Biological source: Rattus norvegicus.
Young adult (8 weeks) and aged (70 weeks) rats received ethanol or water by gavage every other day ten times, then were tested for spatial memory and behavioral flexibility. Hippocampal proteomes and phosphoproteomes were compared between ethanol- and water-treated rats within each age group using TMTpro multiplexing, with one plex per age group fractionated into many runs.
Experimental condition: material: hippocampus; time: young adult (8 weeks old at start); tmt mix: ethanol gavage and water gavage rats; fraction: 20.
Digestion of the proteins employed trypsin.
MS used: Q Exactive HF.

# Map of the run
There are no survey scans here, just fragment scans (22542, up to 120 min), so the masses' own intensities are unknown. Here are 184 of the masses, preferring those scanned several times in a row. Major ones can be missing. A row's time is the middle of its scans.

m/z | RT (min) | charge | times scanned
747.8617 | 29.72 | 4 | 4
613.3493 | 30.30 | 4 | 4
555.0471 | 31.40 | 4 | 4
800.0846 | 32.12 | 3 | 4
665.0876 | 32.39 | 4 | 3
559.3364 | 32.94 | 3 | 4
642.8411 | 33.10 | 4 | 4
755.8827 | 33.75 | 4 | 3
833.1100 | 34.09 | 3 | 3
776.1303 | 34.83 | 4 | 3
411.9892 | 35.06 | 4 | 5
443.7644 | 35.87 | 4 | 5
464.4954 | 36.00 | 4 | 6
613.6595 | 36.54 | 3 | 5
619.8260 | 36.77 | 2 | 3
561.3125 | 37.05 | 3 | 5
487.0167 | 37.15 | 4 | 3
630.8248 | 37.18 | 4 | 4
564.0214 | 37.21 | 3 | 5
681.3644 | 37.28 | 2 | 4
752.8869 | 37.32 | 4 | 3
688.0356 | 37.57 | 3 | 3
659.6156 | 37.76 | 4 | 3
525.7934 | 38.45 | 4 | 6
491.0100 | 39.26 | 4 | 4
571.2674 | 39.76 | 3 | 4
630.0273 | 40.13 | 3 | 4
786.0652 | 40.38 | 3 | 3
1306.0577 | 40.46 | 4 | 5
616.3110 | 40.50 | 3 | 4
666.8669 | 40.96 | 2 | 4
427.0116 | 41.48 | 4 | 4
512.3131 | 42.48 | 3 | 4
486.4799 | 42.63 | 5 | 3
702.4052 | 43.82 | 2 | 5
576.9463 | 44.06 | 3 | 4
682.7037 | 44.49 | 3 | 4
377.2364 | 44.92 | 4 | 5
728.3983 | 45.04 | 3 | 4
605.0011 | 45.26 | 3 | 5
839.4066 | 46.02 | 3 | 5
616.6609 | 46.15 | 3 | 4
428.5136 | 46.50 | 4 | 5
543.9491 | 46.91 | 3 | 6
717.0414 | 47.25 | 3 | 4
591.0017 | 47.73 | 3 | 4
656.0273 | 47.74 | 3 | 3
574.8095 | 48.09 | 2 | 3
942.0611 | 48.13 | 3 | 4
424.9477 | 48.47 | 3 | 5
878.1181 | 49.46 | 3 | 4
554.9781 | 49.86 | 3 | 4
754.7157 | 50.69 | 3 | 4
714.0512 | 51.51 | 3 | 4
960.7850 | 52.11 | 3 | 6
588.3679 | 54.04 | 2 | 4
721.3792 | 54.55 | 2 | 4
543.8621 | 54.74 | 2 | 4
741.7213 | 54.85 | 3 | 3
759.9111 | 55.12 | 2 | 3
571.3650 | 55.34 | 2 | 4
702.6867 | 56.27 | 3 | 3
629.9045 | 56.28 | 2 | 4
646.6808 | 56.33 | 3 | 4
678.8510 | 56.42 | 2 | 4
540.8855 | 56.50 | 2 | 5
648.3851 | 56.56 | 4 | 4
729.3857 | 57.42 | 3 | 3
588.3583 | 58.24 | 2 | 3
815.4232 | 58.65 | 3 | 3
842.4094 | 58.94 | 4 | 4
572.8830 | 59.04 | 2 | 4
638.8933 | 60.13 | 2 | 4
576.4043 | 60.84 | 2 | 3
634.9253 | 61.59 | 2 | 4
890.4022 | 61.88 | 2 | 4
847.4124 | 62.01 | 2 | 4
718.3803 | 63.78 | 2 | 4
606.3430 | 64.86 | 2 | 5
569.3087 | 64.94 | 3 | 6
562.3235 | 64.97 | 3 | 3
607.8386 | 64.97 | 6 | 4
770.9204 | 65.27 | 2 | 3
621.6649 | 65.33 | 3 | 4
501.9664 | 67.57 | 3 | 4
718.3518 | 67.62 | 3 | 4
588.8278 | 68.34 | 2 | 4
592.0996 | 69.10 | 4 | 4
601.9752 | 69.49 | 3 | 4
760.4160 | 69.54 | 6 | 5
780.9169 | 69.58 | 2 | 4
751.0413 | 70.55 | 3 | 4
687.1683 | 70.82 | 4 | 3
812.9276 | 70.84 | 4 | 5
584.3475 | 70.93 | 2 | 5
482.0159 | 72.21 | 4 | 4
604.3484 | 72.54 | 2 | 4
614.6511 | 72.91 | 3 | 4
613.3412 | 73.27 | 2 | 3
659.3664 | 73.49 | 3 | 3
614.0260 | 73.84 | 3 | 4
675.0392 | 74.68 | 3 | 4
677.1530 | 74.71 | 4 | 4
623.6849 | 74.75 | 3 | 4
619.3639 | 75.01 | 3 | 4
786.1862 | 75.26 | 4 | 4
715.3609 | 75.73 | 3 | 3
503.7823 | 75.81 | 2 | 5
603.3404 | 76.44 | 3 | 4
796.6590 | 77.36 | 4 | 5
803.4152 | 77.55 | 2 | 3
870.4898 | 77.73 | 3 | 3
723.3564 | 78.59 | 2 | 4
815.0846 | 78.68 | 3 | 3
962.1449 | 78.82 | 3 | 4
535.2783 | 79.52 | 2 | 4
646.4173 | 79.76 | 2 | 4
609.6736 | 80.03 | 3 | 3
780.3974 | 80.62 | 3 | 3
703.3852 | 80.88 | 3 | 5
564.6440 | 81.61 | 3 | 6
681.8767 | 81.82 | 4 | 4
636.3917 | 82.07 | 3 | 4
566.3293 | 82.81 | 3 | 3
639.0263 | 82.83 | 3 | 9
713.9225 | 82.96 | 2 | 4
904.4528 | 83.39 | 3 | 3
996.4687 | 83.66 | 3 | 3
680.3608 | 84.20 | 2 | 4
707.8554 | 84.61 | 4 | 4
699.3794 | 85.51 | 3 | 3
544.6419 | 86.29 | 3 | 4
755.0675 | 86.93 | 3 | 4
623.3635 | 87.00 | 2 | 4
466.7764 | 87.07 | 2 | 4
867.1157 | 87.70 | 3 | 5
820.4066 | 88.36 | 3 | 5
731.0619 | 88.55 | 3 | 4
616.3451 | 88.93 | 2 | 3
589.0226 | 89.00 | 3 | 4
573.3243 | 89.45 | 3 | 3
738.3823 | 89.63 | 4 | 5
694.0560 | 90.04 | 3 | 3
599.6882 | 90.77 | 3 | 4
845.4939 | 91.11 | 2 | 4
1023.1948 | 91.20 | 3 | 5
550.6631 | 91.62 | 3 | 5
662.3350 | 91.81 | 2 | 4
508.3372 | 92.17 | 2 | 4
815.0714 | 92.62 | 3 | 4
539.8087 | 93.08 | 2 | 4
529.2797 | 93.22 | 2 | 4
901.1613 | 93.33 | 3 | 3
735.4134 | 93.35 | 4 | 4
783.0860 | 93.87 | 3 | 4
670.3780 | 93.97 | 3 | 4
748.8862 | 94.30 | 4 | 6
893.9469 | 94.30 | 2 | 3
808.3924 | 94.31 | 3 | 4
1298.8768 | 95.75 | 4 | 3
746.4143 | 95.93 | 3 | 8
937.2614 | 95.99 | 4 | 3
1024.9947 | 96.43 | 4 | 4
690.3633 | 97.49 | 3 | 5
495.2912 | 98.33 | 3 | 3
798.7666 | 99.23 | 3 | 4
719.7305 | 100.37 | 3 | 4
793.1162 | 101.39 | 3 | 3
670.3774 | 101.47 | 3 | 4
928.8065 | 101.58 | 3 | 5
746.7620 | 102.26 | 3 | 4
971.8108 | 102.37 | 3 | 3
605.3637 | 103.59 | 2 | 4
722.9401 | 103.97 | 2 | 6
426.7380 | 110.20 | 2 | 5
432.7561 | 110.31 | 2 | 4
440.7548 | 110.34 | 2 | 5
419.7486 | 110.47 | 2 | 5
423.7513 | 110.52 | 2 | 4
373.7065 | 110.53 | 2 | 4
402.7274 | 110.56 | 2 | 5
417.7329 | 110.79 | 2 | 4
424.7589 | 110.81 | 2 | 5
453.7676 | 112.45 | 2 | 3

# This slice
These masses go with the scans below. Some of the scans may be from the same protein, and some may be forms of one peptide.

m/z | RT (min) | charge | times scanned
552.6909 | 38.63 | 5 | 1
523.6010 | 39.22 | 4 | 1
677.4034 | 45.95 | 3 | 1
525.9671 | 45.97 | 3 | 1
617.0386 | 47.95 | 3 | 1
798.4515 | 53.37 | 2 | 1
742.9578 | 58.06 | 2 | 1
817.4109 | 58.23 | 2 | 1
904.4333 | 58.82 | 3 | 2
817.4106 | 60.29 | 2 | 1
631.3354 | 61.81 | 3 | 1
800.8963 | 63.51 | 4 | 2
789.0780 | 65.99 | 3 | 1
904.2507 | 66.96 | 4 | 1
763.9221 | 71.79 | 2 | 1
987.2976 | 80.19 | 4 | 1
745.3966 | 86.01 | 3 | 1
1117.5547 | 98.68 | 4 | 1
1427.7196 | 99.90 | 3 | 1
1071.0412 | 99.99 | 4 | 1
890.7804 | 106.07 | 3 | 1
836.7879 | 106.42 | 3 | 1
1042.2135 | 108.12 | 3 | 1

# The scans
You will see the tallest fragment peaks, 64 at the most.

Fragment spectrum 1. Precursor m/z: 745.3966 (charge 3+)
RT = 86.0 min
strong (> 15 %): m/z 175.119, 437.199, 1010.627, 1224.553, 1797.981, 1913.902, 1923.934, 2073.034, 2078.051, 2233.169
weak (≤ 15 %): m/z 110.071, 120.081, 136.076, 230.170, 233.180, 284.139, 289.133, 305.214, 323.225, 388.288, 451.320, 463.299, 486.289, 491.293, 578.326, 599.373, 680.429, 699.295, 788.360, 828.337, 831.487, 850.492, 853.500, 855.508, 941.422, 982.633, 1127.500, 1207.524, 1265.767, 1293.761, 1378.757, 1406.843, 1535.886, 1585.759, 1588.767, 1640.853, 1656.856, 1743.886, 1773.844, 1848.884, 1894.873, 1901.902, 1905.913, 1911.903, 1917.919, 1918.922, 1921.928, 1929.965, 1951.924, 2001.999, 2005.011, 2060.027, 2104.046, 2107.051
Call: [TMTpro]-WSK[TMTpro]PWLEFDMMR
P(correct): 0.99
Protein: Large ribosomal subunit protein bL19m (Mrpl19, A6IAH2)
Fragment matches: imm F (120.08); y1 (175.12); y2-NH3 (289.13); whole tag (305.21); y3 (437.20); a1 (463.30); b1 (491.29); b2 (578.33); y5 (699.30); int PWLEFD (788.36); y6 (828.34); y7 (941.42); a3 (982.63); b3 (1010.63); y8 (1127.50); y9-NH3 (1207.52); y9 (1224.55); a5 (1265.77); b5 (1293.76); b6 (1406.84); b7 (1535.89); y10 (1656.86); y11 (1743.89); b9 (1797.98)

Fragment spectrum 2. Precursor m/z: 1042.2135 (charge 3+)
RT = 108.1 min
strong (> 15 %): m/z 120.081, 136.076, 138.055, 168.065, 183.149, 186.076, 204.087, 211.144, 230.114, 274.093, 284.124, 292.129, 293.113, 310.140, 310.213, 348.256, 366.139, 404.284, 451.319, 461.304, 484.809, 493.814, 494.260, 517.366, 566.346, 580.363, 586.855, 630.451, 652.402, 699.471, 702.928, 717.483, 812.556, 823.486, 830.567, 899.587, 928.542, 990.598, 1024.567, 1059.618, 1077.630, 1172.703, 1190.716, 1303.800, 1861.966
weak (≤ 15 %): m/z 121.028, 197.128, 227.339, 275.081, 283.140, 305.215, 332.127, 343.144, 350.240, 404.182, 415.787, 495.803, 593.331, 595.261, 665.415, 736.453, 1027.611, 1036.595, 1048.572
Call: [TMTpro]-VLLSIC[Carbamidomethyl]SLLTDC[Carbamidomethyl]NPADPLVGSIATQY
P(correct): 0.90
Protein: Ubiquitin-conjugating enzyme E2E 1 (Ube2e1, A0ABK0LLZ6)
Fragment matches: imm Y (136.08); int NPA (283.14); int PAD (284.12); y2-H2O (292.13); y2-NH3 (293.11); whole tag (305.22); y2 (310.14); int PLV (310.21); b1 (404.28); int PADPL (494.26); b2 (517.37); int PADPLV (593.33); b3 (630.45); b4-H2O (699.47); b4 (717.48); b5-H2O (812.56); b5 (830.57); b6 (990.60); y10 (1048.57); b7-H2O (1059.62); b7 (1077.63); b8-H2O (1172.70); b8 (1190.72); b9 (1303.80)

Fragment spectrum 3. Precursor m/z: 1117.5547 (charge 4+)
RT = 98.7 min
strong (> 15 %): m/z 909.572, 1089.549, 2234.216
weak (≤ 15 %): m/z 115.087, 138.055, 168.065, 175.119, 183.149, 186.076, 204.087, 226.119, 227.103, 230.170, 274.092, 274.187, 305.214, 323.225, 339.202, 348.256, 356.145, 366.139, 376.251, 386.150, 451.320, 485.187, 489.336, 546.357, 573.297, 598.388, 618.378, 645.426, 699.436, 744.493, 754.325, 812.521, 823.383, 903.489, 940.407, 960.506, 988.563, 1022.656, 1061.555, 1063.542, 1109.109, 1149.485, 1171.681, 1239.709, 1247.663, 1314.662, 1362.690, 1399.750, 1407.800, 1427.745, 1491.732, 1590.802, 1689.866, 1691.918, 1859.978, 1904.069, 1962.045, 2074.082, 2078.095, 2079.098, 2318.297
Call: [TMTpro]-ALEGGGGGGEPQLPEEEPTAWFGGSSEEPAGC[Carbamidomethyl]LPITFK[TMTpro]
P(correct): 0.90
Protein: Isoform 3 of cAMP and cAMP-inhibited cGMP 3',5'-cyclic phosphodiesterase 10A (Pde10a, Q9QYJ6-3) (or a close relative)
Fragment matches: int PAG (226.12); whole tag (305.21); int PQL (339.20); a1 (348.26); int PEE (356.15); b1 (376.25); int PAGC[Carbamidomethyl] (386.15); y1 (451.32); int PEEE (485.19); b2 (489.34); y2 (598.39); b3 (618.38); y3 (699.44); y4 (812.52); b8 (903.49); y5 (909.57); b9 (960.51); y6 (1022.66); a10 (1061.56); b10 (1089.55); y8 (1239.71); b12 (1314.66); a13 (1399.75); y10 (1407.80); b13 (1427.75)

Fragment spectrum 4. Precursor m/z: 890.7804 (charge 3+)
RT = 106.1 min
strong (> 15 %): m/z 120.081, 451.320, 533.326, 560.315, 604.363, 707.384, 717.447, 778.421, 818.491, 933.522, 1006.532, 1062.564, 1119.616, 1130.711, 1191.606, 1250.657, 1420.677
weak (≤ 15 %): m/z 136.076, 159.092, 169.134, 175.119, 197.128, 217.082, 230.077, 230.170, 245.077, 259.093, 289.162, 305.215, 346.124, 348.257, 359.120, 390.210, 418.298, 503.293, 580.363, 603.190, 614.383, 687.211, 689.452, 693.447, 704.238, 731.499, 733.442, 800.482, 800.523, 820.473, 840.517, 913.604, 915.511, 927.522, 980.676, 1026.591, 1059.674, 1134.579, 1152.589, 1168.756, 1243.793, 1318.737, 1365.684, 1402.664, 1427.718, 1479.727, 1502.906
Call: [TMTpro]-LDAITDEENDMLDLAFGLTNR
P(correct): 0.99
Protein: Adrenodoxin, mitochondrial (Fdx1, P24483)
Fragment matches: imm F (120.08); y1 (175.12); int TD (217.08); int ND (230.08); int DE (245.08); int EE (259.09); y2 (289.16); whole tag (305.22); int TDE (346.12); int END (359.12); y3 (390.21); b1 (418.30); y4 (503.29); b2 (533.33); y5 (560.32); b3 (604.36); a4 (689.45); y6 (707.38); b4 (717.45); y7 (778.42); b5-H2O (800.48); b5 (818.49); b6-H2O (915.51); b6 (933.52); y9 (1006.53); b7 (1062.56); y10 (1119.62); b8 (1191.61); y11 (1250.66); y12 (1365.68); b10-H2O (1402.66); b10 (1420.68); y13 (1479.73)

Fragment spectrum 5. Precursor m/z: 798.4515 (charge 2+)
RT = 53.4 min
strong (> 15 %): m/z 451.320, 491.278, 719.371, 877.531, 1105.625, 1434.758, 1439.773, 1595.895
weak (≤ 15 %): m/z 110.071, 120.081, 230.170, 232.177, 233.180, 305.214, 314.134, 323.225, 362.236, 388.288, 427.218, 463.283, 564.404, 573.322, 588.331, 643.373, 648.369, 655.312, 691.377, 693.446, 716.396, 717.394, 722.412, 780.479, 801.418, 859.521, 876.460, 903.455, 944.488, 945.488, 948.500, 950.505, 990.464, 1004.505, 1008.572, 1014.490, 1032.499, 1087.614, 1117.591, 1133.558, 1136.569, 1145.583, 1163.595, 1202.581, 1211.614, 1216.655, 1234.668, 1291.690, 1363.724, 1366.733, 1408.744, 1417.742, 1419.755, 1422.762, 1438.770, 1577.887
Call: [TMTpro]-GEPMPSELK[TMTpro]
P(correct): 0.99
Protein: Glyoxylate reductase/hydroxypyruvate reductase (Grhpr, A0A8J8XIM5)
Fragment matches: whole tag (305.21); int PSE (314.13); b1 (362.24); int PSEL (427.22); y1 (451.32); a2 (463.28); b2 (491.28); y2 (564.40); b3 (588.33); int PMPSEL (655.31); a4 (691.38); y3 (693.45); b4 (719.37); y4 (780.48); y5-H2O (859.52); y5 (877.53); b6 (903.46); a7 (1004.51); y6 (1008.57); b7-H2O (1014.49); b7 (1032.50); y7-H2O (1087.61); y7 (1105.63); a8 (1117.59); b8 (1145.58); y8-H2O (1216.66); y8 (1234.67); parent (1595.90)

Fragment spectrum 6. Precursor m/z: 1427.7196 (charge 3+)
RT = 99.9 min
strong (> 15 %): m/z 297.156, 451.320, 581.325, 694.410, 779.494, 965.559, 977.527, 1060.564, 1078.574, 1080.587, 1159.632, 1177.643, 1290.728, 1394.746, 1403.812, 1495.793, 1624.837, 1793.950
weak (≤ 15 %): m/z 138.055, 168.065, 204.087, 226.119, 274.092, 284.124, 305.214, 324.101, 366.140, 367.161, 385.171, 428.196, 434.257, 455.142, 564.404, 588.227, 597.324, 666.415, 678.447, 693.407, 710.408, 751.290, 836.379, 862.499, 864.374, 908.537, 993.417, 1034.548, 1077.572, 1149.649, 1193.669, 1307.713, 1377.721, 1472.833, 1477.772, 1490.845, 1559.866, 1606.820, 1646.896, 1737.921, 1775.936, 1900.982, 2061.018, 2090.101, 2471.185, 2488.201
Call: [TMTpro]-EFIPADTVLLSSSEPQAMC[Carbamidomethyl]YIETSNLDGETNLK[TMTpro]
P(correct): 0.99
Protein: Phospholipid-transporting ATPase (Atp8a1, A6JDA0)
Fragment matches: int PQ (226.12); int PAD (284.12); int PQA (297.16); whole tag (305.21); int C[Carbamidomethyl]Y (324.10); int PADT (385.17); int PQAM (428.20); b1 (434.26); y1 (451.32); int MC[Carbamidomethyl]Y (455.14); y2 (564.40); b2 (581.33); int PQAMC[Carbamidomethyl] (588.23); int PADTVL (597.32); a3 (666.42); y3 (678.45); b3 (694.41); int PQAMC[Carbamidomethyl]Y (751.29); y4 (779.49); b5 (862.50); y5 (908.54); y6 (965.56); b6 (977.53); b7-H2O (1060.56); b7 (1078.57); y7 (1080.59); a8 (1149.65); b8-H2O (1159.63); b8 (1177.64); y8 (1193.67); b9 (1290.73); y9 (1307.71); y10-NH3 (1377.72); y10 (1394.75); b10 (1403.81); b11-H2O (1472.83); y11-H2O (1477.77); b11 (1490.85); y11 (1495.79); b12-H2O (1559.87); y12-H2O (1606.82); y12 (1624.84); b13-H2O (1646.90); y13 (1737.92); b14-H2O (1775.94); b14 (1793.95); y14 (1900.98); y15 (2061.02); b17 (2090.10); y19-NH3 (2471.19); y19 (2488.20)

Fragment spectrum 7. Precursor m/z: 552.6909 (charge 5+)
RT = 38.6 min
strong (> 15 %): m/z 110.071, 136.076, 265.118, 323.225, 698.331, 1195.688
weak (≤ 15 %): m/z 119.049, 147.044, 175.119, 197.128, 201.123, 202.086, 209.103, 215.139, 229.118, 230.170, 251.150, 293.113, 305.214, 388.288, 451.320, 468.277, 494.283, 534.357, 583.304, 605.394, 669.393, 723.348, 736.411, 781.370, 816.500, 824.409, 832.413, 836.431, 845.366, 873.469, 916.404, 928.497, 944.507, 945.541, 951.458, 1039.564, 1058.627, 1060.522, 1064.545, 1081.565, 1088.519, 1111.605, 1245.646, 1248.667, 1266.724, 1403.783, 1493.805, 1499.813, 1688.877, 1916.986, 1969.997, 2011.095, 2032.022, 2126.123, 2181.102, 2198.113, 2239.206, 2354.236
Call: none found

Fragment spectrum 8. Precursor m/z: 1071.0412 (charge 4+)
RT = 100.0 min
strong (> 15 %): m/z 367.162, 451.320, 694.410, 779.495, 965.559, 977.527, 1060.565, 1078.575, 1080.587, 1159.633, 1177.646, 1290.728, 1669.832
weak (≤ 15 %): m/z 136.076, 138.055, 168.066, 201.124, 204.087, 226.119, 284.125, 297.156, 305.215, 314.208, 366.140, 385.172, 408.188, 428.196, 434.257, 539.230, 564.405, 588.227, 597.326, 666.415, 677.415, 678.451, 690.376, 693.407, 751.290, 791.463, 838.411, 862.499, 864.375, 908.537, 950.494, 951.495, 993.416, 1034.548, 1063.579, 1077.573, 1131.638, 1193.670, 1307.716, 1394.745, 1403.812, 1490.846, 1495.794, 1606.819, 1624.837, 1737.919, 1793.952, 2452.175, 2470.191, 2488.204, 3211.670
Same neutral mass as scan 6, in a different charge state and at about the same time. The peaks in common include that scan's y7, y8, y9, y10, y11, y12, y13 and y19.
Call: [TMTpro]-EFIPADTVLLSSSEPQAMC[Carbamidomethyl]YIETSNLDGETNLK[TMTpro]
P(correct): 0.99
Protein: Phospholipid-transporting ATPase (Atp8a1, A6JDA0)
Fragment matches: imm Y (136.08); int TV (201.12); int PQ (226.12); int PAD (284.13); int PQA (297.16); whole tag (305.22); int TVL (314.21); int PADT (385.17); int PQAM (428.20); b1 (434.26); y1 (451.32); y2 (564.41); int PQAMC[Carbamidomethyl] (588.23); int PADTVL (597.33); a3 (666.42); y3 (678.45); b3 (694.41); int PQAMC[Carbamidomethyl]Y (751.29); y4 (779.50); b4 (791.46); b5 (862.50); y5 (908.54); y6 (965.56); b6 (977.53); b7-H2O (1060.57); b7 (1078.58); y7 (1080.59); b8-H2O (1159.63); b8 (1177.65); y8 (1193.67); b9 (1290.73); y9 (1307.72); y10 (1394.75); b10 (1403.81); b11 (1490.85); y11 (1495.79); y12-H2O (1606.82); y12 (1624.84); y13 (1737.92); b14 (1793.95); y19-H2O (2470.19); y19 (2488.20)

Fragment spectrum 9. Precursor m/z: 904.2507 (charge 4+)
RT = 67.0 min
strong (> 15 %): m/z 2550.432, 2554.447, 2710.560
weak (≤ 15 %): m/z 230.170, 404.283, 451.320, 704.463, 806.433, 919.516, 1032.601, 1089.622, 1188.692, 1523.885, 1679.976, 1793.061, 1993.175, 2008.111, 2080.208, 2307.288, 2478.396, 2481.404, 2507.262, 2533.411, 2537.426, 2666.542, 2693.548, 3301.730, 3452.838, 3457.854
Call: [TMTpro]-VQYEEVAEK[TMTpro]DDLMGVEDTAK[TMTpro]K[TMTpro]
P(correct): 0.60
Other candidates: none of these [0.40]
Protein: Vacuolar protein sorting-associated protein 52 homolog (Vps52, O55166), if the peptide is right
Fragment matches: b1 (404.28); y1 (451.32); b4-H2O (806.43)

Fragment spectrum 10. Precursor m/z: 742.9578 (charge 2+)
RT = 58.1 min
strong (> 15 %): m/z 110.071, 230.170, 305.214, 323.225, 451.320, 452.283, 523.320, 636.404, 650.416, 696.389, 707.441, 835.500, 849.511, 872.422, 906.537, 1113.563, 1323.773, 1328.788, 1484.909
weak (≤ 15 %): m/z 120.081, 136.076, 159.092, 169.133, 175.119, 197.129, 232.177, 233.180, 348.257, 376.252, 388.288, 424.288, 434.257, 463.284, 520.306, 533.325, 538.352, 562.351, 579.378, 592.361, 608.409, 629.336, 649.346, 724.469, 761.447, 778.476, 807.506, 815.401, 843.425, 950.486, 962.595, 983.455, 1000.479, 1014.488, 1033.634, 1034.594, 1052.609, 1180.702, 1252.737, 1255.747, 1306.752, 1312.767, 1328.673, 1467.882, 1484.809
Call: [TMTpro]-FALAQAQK[TMTpro]
P(correct): 0.99
Protein: Mitochondrial import receptor subunit TOM70 (Tomm70, Q75Q39)
Fragment matches: imm F (120.08); whole tag (305.21); a1 (424.29); y1 (451.32); b1 (452.28); b2 (523.32); y2-NH3 (562.35); y2 (579.38); a3 (608.41); b3 (636.40); y3 (650.42); b4 (707.44); y4-NH3 (761.45); y4 (778.48); a5 (807.51); b5 (835.50); y5 (849.51); b6 (906.54); y6 (962.60); y7 (1033.63); b7 (1034.59); parent (1484.91)

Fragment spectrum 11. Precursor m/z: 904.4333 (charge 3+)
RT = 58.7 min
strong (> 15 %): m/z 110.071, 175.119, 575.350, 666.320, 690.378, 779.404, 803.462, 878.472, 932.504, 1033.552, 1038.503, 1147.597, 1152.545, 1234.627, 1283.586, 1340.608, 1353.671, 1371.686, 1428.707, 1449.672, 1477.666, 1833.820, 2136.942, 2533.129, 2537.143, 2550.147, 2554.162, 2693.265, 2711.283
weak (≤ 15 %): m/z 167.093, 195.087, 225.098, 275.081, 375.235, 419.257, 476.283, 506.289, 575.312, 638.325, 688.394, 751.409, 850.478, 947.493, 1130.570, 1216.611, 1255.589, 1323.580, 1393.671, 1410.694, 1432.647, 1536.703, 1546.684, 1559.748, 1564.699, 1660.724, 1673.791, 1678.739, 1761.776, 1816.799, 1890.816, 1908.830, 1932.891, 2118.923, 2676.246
Call: [TMTpro]-NSC[Carbamidomethyl]IVC[Carbamidomethyl]NMGHSNTEIDVTSLR
P(correct): 0.99
Protein: S-adenosylhomocysteine hydrolase-like protein 1 (Ahcyl1, B5DFN2)
Fragment matches: imm H (110.07); int GH-CO (167.09); y1 (175.12); int GH (195.09); int HS (225.10); int C[Carbamidomethyl]N (275.08); y3 (375.24); b1 (419.26); y4 (476.28); b2 (506.29); y5 (575.35); a3 (638.33); b3 (666.32); y6 (690.38); a4 (751.41); b4 (779.40); y7 (803.46); a5 (850.48); b5 (878.47); y8 (932.50); y9 (1033.55); b6 (1038.50); y10-NH3 (1130.57); y10 (1147.60); b7 (1152.55); y11-H2O (1216.61); y11 (1234.63); a8 (1255.59); b8 (1283.59); b9-NH3 (1323.58); b9 (1340.61); y12-H2O (1353.67); y12 (1371.69); y13-H2O (1410.69); y13 (1428.71); a10 (1449.67); b10 (1477.67); a11 (1536.70); b11-H2O (1546.68); y14 (1559.75); b11 (1564.70); b12-H2O (1660.72); y15 (1673.79); b12 (1678.74); b13-H2O (1761.78); y16-NH3 (1816.80); y16 (1833.82); b14-H2O (1890.82); b14 (1908.83); y17 (1932.89); b16-H2O (2118.92); b16 (2136.94); parent (2711.28)

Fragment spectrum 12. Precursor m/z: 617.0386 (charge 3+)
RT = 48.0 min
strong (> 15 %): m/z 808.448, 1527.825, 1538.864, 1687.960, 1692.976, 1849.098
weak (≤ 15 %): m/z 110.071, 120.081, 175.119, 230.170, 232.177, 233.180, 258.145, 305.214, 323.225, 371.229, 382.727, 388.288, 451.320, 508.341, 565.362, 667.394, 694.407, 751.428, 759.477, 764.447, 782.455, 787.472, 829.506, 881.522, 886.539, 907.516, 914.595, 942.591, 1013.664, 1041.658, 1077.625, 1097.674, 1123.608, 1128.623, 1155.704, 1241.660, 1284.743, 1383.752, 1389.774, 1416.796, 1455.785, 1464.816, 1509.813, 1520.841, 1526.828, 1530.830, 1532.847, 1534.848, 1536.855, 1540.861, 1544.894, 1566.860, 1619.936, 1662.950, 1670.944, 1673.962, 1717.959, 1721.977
Call: [TMTpro]-ATVK[TMTpro]M[Oxidation]EGGK[TMTpro]
P(correct): 0.45
Other candidates: none of these [0.55]
Protein: Gastrotropin (Fabp6, P80020), if the peptide is right
Fragment matches: whole tag (305.21); y1 (451.32); y2 (508.34); y3 (565.36); y4 (694.41); b5 (1155.70); b6 (1284.74); parent (1849.10)

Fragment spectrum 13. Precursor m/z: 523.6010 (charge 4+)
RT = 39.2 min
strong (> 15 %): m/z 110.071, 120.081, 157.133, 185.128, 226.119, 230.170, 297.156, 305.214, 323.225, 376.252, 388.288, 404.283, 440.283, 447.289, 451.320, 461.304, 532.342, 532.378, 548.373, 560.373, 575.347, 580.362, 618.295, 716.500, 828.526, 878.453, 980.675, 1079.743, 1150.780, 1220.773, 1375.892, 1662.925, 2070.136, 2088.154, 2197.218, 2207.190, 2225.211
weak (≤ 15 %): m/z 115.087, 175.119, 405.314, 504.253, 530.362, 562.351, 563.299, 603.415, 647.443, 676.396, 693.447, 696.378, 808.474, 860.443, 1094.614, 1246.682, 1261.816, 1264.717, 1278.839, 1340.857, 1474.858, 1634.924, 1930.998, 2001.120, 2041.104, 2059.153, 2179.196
Call: ALVK[TMTpro]PQAVK[TMTpro]PK[TMTpro]
P(correct): 0.99
Protein: Large ribosomal subunit protein eL29 (Rpl29, P25886)
Fragment matches: a2 (157.13); b2 (185.13); int PQA (297.16); whole tag (305.21); y1 (451.32); y2-H2O (530.36); y2 (548.37); int AVK[TMTpro] (603.42); b4 (716.50); int PQAVK[TMTpro] (828.53); y3 (980.68); y4 (1079.74); y5 (1150.78); y6-NH3 (1261.82); y6 (1278.84); y7 (1375.89)

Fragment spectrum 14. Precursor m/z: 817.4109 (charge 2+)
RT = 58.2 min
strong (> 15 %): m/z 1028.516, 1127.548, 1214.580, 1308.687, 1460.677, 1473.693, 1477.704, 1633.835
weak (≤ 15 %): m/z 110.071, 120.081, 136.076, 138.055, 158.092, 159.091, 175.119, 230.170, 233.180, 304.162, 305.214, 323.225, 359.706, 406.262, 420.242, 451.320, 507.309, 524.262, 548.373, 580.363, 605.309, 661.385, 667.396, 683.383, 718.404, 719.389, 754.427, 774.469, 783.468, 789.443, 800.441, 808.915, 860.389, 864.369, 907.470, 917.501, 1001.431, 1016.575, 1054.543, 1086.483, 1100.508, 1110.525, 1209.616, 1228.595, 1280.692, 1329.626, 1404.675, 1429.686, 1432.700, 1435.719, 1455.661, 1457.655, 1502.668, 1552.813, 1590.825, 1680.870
Call: [TMTpro]-N[Deamidated]ADLSTFYQNR
P(correct): 0.70
Other candidates: none of these [0.30]
Protein: Mitochondrial import receptor subunit TOM70 (Tomm70, Q75Q39), if the peptide is right
Fragment matches: imm F (120.08); imm Y (136.08); y1-NH3 (158.09); y1 (175.12); whole tag (305.21); b1 (420.24); b4 (719.39); b6 (907.47); y8 (1028.52); b7 (1054.54); y10 (1214.58)

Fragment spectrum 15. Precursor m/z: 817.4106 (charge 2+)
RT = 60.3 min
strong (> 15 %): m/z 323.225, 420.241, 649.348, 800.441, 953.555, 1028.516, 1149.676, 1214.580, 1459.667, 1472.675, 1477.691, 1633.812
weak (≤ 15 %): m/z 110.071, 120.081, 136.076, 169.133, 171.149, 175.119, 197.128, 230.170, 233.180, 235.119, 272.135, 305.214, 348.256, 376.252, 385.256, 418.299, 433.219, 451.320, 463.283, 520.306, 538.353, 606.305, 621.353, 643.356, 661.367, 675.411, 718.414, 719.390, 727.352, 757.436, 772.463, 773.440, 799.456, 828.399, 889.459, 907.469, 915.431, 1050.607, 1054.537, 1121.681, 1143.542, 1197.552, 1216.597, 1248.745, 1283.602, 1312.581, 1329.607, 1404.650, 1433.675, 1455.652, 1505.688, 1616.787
Call: [TMTpro]-N[Deamidated]ADLSTFYQNR
P(correct): 0.99
Protein: Mitochondrial import receptor subunit TOM70 (Tomm70, Q75Q39)
Fragment matches: imm F (120.08); imm Y (136.08); y1 (175.12); y2-NH3 (272.14); whole tag (305.21); b1 (420.24); a2 (463.28); b3 (606.31); b4 (719.39); y5 (727.35); y6 (828.40); b6-H2O (889.46); b6 (907.47); y7 (915.43); y8 (1028.52); b7 (1054.54); y9 (1143.54); y10-NH3 (1197.55); y10 (1214.58); parent (1633.81)

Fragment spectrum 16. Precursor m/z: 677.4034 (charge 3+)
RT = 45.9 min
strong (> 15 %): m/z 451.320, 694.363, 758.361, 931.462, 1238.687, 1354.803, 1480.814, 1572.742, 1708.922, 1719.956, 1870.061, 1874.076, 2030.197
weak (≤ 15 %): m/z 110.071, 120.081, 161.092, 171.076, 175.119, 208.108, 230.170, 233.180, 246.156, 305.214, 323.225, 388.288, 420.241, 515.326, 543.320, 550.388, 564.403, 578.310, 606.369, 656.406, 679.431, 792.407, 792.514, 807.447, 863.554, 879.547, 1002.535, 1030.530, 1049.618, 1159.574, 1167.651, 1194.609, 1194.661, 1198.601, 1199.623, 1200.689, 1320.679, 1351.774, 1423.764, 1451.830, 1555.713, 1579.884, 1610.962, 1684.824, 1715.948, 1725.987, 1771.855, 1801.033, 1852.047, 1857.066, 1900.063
Call: [TMTpro]-DK[TMTpro]EGEALEVK[TMTpro]
P(correct): 0.99
Protein: Mitochondrial import receptor subunit TOM70 (Tomm70, Q75Q39)
Fragment matches: whole tag (305.21); b1 (420.24); y1 (451.32); y2 (550.39); y3 (679.43); y4 (792.51); y5 (863.55); y7 (1049.62); b5 (1167.65); b6 (1238.69); b7 (1351.77); b8 (1480.81); b9 (1579.88); y9 (1610.96); parent (2030.20)
Probable second peptide in the scan: [TMTpro]-THLC[Carbamidomethyl]DVEIPGQGPM[Oxidation]R, 3+, precursor 677.34. Ions: y1 (175.12); b2 (543.32); b3 (656.41); y7 (758.36); b5 (931.46); b6 (1030.53); b7 (1159.57)

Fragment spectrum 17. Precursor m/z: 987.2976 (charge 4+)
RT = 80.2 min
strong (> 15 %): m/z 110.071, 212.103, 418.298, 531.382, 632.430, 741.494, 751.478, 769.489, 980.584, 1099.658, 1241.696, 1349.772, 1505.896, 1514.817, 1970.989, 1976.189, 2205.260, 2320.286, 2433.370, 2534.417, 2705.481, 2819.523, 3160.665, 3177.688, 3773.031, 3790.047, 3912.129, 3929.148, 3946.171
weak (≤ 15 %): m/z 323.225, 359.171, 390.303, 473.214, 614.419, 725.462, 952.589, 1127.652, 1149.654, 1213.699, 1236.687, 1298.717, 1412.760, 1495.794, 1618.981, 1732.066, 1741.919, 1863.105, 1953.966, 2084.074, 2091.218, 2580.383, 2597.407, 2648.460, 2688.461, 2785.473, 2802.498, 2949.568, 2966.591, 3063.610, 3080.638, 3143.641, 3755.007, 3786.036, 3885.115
Call: unidentified

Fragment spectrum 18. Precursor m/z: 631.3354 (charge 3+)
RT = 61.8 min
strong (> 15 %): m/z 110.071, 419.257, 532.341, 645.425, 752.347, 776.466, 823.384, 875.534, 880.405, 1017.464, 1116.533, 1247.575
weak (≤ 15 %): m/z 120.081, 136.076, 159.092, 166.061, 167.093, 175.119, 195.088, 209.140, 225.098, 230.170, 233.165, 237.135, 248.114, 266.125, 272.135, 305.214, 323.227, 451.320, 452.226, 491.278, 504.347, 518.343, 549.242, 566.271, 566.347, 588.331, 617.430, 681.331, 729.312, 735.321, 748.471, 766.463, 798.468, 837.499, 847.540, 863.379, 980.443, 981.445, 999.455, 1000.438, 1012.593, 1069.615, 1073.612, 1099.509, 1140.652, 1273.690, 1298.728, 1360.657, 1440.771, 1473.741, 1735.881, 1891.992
Call: [TMTpro]-NLLMVHGAWNYNR
P(correct): 0.99
Protein: Phospholipid-transporting ATPase (Atp8a1, A6JDA0)
Fragment matches: imm H (110.07); imm Y (136.08); imm W (159.09); int HG-CO (167.09); y1 (175.12); int HG (195.09); int VH-CO (209.14); int VH (237.14); int HGA (266.13); y2-NH3 (272.14); whole tag (305.21); b1 (419.26); y3 (452.23); a2 (504.35); b2 (532.34); y4-NH3 (549.24); y4 (566.27); a3 (617.43); b3 (645.43); y5-NH3 (735.32); a4 (748.47); y5 (752.35); b4 (776.47); y6 (823.38); a5 (847.54); y7-NH3 (863.38); b5 (875.53); y7 (880.41); y8-NH3 (1000.44); b6 (1012.59); y8 (1017.46); b7 (1069.62); y9-NH3 (1099.51); y9 (1116.53); b8 (1140.65); y10 (1247.58); y11 (1360.66); b10 (1440.77); y12 (1473.74); parent (1891.99)

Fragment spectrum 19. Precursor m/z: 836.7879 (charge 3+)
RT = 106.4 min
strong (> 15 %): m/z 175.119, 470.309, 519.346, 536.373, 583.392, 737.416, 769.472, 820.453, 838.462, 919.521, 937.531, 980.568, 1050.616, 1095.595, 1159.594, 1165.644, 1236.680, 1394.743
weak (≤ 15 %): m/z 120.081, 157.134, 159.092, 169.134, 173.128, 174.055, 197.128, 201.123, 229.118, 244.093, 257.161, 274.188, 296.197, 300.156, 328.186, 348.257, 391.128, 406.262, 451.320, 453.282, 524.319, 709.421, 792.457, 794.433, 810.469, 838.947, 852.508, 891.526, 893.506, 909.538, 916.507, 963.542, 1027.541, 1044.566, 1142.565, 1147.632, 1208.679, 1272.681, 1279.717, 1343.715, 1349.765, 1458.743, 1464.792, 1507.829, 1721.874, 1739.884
Call: none found

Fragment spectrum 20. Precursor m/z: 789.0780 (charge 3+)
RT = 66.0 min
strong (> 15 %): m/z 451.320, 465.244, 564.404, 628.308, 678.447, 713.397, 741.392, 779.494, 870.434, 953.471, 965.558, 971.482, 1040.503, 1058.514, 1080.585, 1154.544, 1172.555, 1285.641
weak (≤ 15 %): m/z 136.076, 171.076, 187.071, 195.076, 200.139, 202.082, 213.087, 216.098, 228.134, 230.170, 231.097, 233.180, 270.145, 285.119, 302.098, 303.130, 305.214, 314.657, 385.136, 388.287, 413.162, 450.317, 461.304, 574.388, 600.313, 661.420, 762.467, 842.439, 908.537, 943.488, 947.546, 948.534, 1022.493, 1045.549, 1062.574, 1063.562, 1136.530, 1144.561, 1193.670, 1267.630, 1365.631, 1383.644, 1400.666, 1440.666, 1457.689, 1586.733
Relative to scan 8, the neutral mass is about 1915.92 Da lighter. The peaks in common include that scan's y1, y2, y3, y4, y5, y6, y7 and y8.
Call: [TMTpro]-C[Carbamidomethyl]YIETSNLDGETNLK[TMTpro]
P(correct): 0.99
Protein: Phospholipid-transporting ATPase (Atp8a1, A6JDA0)
Fragment matches: imm Y (136.08); int GE (187.07); int NL-CO (200.14); int SN (202.08); int ET-H2O (213.09); int TN (216.10); int NL (228.13); int ET (231.10); int TSN-H2O (285.12); int DGE (302.10); int TSN (303.13); whole tag (305.21); y1 (451.32); b1 (465.24); y2 (564.40); a2 (600.31); b2 (628.31); y3-NH3 (661.42); y3 (678.45); a3 (713.40); b3 (741.39); y4-NH3 (762.47); y4 (779.49); a4 (842.44); b4 (870.43); y5 (908.54); a5 (943.49); y6-H2O (947.55); y6-NH3 (948.53); b5-H2O (953.47); y6 (965.56); b5 (971.48); b6-H2O (1040.50); b6 (1058.51); y7-H2O (1062.57); y7-NH3 (1063.56); y7 (1080.59); a7 (1144.56); b7-H2O (1154.54); b7 (1172.56); y8 (1193.67); b8-H2O (1267.63); b8 (1285.64); b9-NH3 (1383.64); b9 (1400.67); b10-NH3 (1440.67); b10 (1457.69); b11 (1586.73)

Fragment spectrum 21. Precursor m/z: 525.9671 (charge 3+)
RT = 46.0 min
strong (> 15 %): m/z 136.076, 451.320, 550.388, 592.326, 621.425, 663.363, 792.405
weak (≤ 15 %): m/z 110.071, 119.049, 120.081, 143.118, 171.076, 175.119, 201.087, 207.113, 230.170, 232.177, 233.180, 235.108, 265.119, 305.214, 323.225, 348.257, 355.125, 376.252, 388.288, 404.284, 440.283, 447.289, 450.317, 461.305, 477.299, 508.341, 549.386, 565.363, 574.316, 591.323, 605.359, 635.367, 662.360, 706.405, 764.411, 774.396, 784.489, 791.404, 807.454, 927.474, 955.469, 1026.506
Call: [TMTpro]-ATDAEYAVK[TMTpro]
P(correct): 0.99
Protein: Ribosomal protein S6 kinase (Rps6ka2, A0A8I6AWJ2)
Fragment matches: imm Y (136.08); int AE (201.09); int YA-CO (207.11); int YA (235.11); whole tag (305.21); a1 (348.26); b1 (376.25); y1 (451.32); b2 (477.30); y2 (550.39); b3-H2O (574.32); b3 (592.33); y3 (621.43); a4 (635.37); b4 (663.36); a5 (764.41); b5-H2O (774.40); y4 (784.49); b5 (792.41); a6 (927.47); b6 (955.47); b7 (1026.51)

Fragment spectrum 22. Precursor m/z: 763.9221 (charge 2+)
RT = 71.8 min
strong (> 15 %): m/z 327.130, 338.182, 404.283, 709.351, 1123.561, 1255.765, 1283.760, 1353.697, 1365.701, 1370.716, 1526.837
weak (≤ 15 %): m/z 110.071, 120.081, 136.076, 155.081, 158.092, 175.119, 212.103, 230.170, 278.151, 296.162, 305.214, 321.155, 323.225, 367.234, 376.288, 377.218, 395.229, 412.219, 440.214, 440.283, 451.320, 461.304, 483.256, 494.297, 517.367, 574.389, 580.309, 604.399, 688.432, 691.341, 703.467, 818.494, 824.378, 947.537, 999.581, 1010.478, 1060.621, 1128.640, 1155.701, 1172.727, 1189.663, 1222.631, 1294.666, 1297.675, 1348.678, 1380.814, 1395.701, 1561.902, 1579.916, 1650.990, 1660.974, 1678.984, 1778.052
Call: [TMTpro]-VISVDELEYR
P(correct): 0.99
Protein: Eukaryotic translation initiation factor 4E nuclear import factor 1 (Eif4enif1, A0A8I6A9M0)
Fragment matches: imm Y (136.08); y1-NH3 (158.09); y1 (175.12); whole tag (305.21); y2-NH3 (321.16); y2 (338.18); a1 (376.29); b1 (404.28); b2 (517.37); y4 (580.31); b3 (604.40); y5-H2O (691.34); b4 (703.47); y5 (709.35); b5 (818.49); y6 (824.38); b6 (947.54); y8 (1010.48); b7 (1060.62); y9 (1123.56); b8 (1189.66); parent (1526.84)

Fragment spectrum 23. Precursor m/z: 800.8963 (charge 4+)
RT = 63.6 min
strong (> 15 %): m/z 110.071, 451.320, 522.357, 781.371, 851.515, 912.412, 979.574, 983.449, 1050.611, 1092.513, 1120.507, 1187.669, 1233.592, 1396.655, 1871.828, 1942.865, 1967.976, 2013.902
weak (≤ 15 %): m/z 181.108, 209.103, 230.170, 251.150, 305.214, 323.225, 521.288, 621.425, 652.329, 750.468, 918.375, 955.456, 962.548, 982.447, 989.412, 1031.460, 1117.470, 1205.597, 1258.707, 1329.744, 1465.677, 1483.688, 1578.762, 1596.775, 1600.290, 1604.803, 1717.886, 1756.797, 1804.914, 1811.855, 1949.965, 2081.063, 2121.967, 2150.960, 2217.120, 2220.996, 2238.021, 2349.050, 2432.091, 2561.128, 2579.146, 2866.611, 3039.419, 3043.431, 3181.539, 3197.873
Call: [TMTpro]-SEMEMAHLYSLC[Carbamidomethyl]DAAHAQTEVAK[TMTpro]
P(correct): 0.99
Protein: Mitochondrial import receptor subunit TOM70 (Tomm70, Q75Q39)
Fragment matches: imm H (110.07); int AH-CO (181.11); int AH (209.10); int HL (251.15); whole tag (305.21); y1 (451.32); b2 (521.29); y2 (522.36); y3 (621.43); b3 (652.33); y4 (750.47); b4 (781.37); y5 (851.52); b5 (912.41); a6 (955.46); y6-NH3 (962.55); y6 (979.57); b6 (983.45); y7 (1050.61); a7 (1092.51); b7 (1120.51); y8 (1187.67); a8 (1205.60); b8 (1233.59); y9 (1258.71); y10 (1329.74); b9 (1396.66); b10-H2O (1465.68); b10 (1483.69); b11-H2O (1578.76); b11 (1596.78); y12 (1604.80); y13 (1717.89); b12 (1756.80); y14 (1804.91); b13 (1871.83); b14 (1942.87); y15-H2O (1949.97); y15 (1967.98); b15 (2013.90); y16 (2081.06); b16 (2150.96)

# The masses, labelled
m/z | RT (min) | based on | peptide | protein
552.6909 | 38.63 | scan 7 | not assigned | -
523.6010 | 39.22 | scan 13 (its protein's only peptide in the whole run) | ALVK[TMTpro]PQAVK[TMTpro]PK[TMTpro] | Rpl29 (rests on one peptide)
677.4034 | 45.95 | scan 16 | [TMTpro]-DK[TMTpro]EGEALEVK[TMTpro] | Tomm70
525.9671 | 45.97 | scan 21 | [TMTpro]-ATDAEYAVK[TMTpro] | Rps6ka2
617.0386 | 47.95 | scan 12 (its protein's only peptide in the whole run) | [TMTpro]-ATVK[TMTpro]M[Oxidation]EGGK[TMTpro] (only a guess) | Fabp6, if the peptide is right (rests on one peptide)
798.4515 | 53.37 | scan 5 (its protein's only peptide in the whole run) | [TMTpro]-GEPMPSELK[TMTpro] | Grhpr (rests on one peptide)
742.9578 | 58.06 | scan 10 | [TMTpro]-FALAQAQK[TMTpro] | Tomm70
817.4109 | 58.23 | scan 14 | [TMTpro]-N[Deamidated]ADLSTFYQNR (uncertain) | Tomm70, if the peptide is right
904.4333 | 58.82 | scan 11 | [TMTpro]-NSC[Carbamidomethyl]IVC[Carbamidomethyl]NMGHSNTEIDVTSLR | Ahcyl1
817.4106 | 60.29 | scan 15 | [TMTpro]-N[Deamidated]ADLSTFYQNR | Tomm70
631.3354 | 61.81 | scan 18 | [TMTpro]-NLLMVHGAWNYNR | Atp8a1
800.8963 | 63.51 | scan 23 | [TMTpro]-SEMEMAHLYSLC[Carbamidomethyl]DAAHAQTEVAK[TMTpro] | Tomm70
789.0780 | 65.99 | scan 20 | [TMTpro]-C[Carbamidomethyl]YIETSNLDGETNLK[TMTpro] | Atp8a1
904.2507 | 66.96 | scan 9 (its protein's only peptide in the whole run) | [TMTpro]-VQYEEVAEK[TMTpro]DDLMGVEDTAK[TMTpro]K[TMTpro] (uncertain) | Vps52, if the peptide is right (rests on one peptide)
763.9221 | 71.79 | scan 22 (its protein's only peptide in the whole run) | [TMTpro]-VISVDELEYR | Eif4enif1 (rests on one peptide)
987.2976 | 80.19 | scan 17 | not assigned | -
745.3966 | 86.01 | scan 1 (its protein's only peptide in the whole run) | [TMTpro]-WSK[TMTpro]PWLEFDMMR | Mrpl19 (rests on one peptide)
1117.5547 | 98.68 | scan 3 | [TMTpro]-ALEGGGGGGEPQLPEEEPTAWFGGSSEEPAGC[Carbamidomethyl]LPITFK[TMTpro] | Pde10a (or a close relative)
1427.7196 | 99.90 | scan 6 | [TMTpro]-EFIPADTVLLSSSEPQAMC[Carbamidomethyl]YIETSNLDGETNLK[TMTpro] | Atp8a1
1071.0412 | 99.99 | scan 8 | [TMTpro]-EFIPADTVLLSSSEPQAMC[Carbamidomethyl]YIETSNLDGETNLK[TMTpro] | Atp8a1
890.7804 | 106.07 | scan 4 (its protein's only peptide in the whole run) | [TMTpro]-LDAITDEENDMLDLAFGLTNR | Fdx1 (rests on one peptide)
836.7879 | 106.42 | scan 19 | not assigned | -
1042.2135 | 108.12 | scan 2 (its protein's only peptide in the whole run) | [TMTpro]-VLLSIC[Carbamidomethyl]SLLTDC[Carbamidomethyl]NPADPLVGSIATQY | Ube2e1 (rests on one peptide)

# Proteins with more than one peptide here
- Scans 6, 8, 18 and 20: 3 peptides of Phospholipid-transporting ATPase (Atp8a1, A6JDA0). These scans cover residues 163-195 and 766-778 of its 1088 residues.
- Scans 10, 15, 16 and 23: 4 peptides of Mitochondrial import receptor subunit TOM70 (Tomm70, Q75Q39). These scans cover residues 151-161, 286-295, 436-443 and 579-601 of its 610 residues. Scan 14 may belong here too.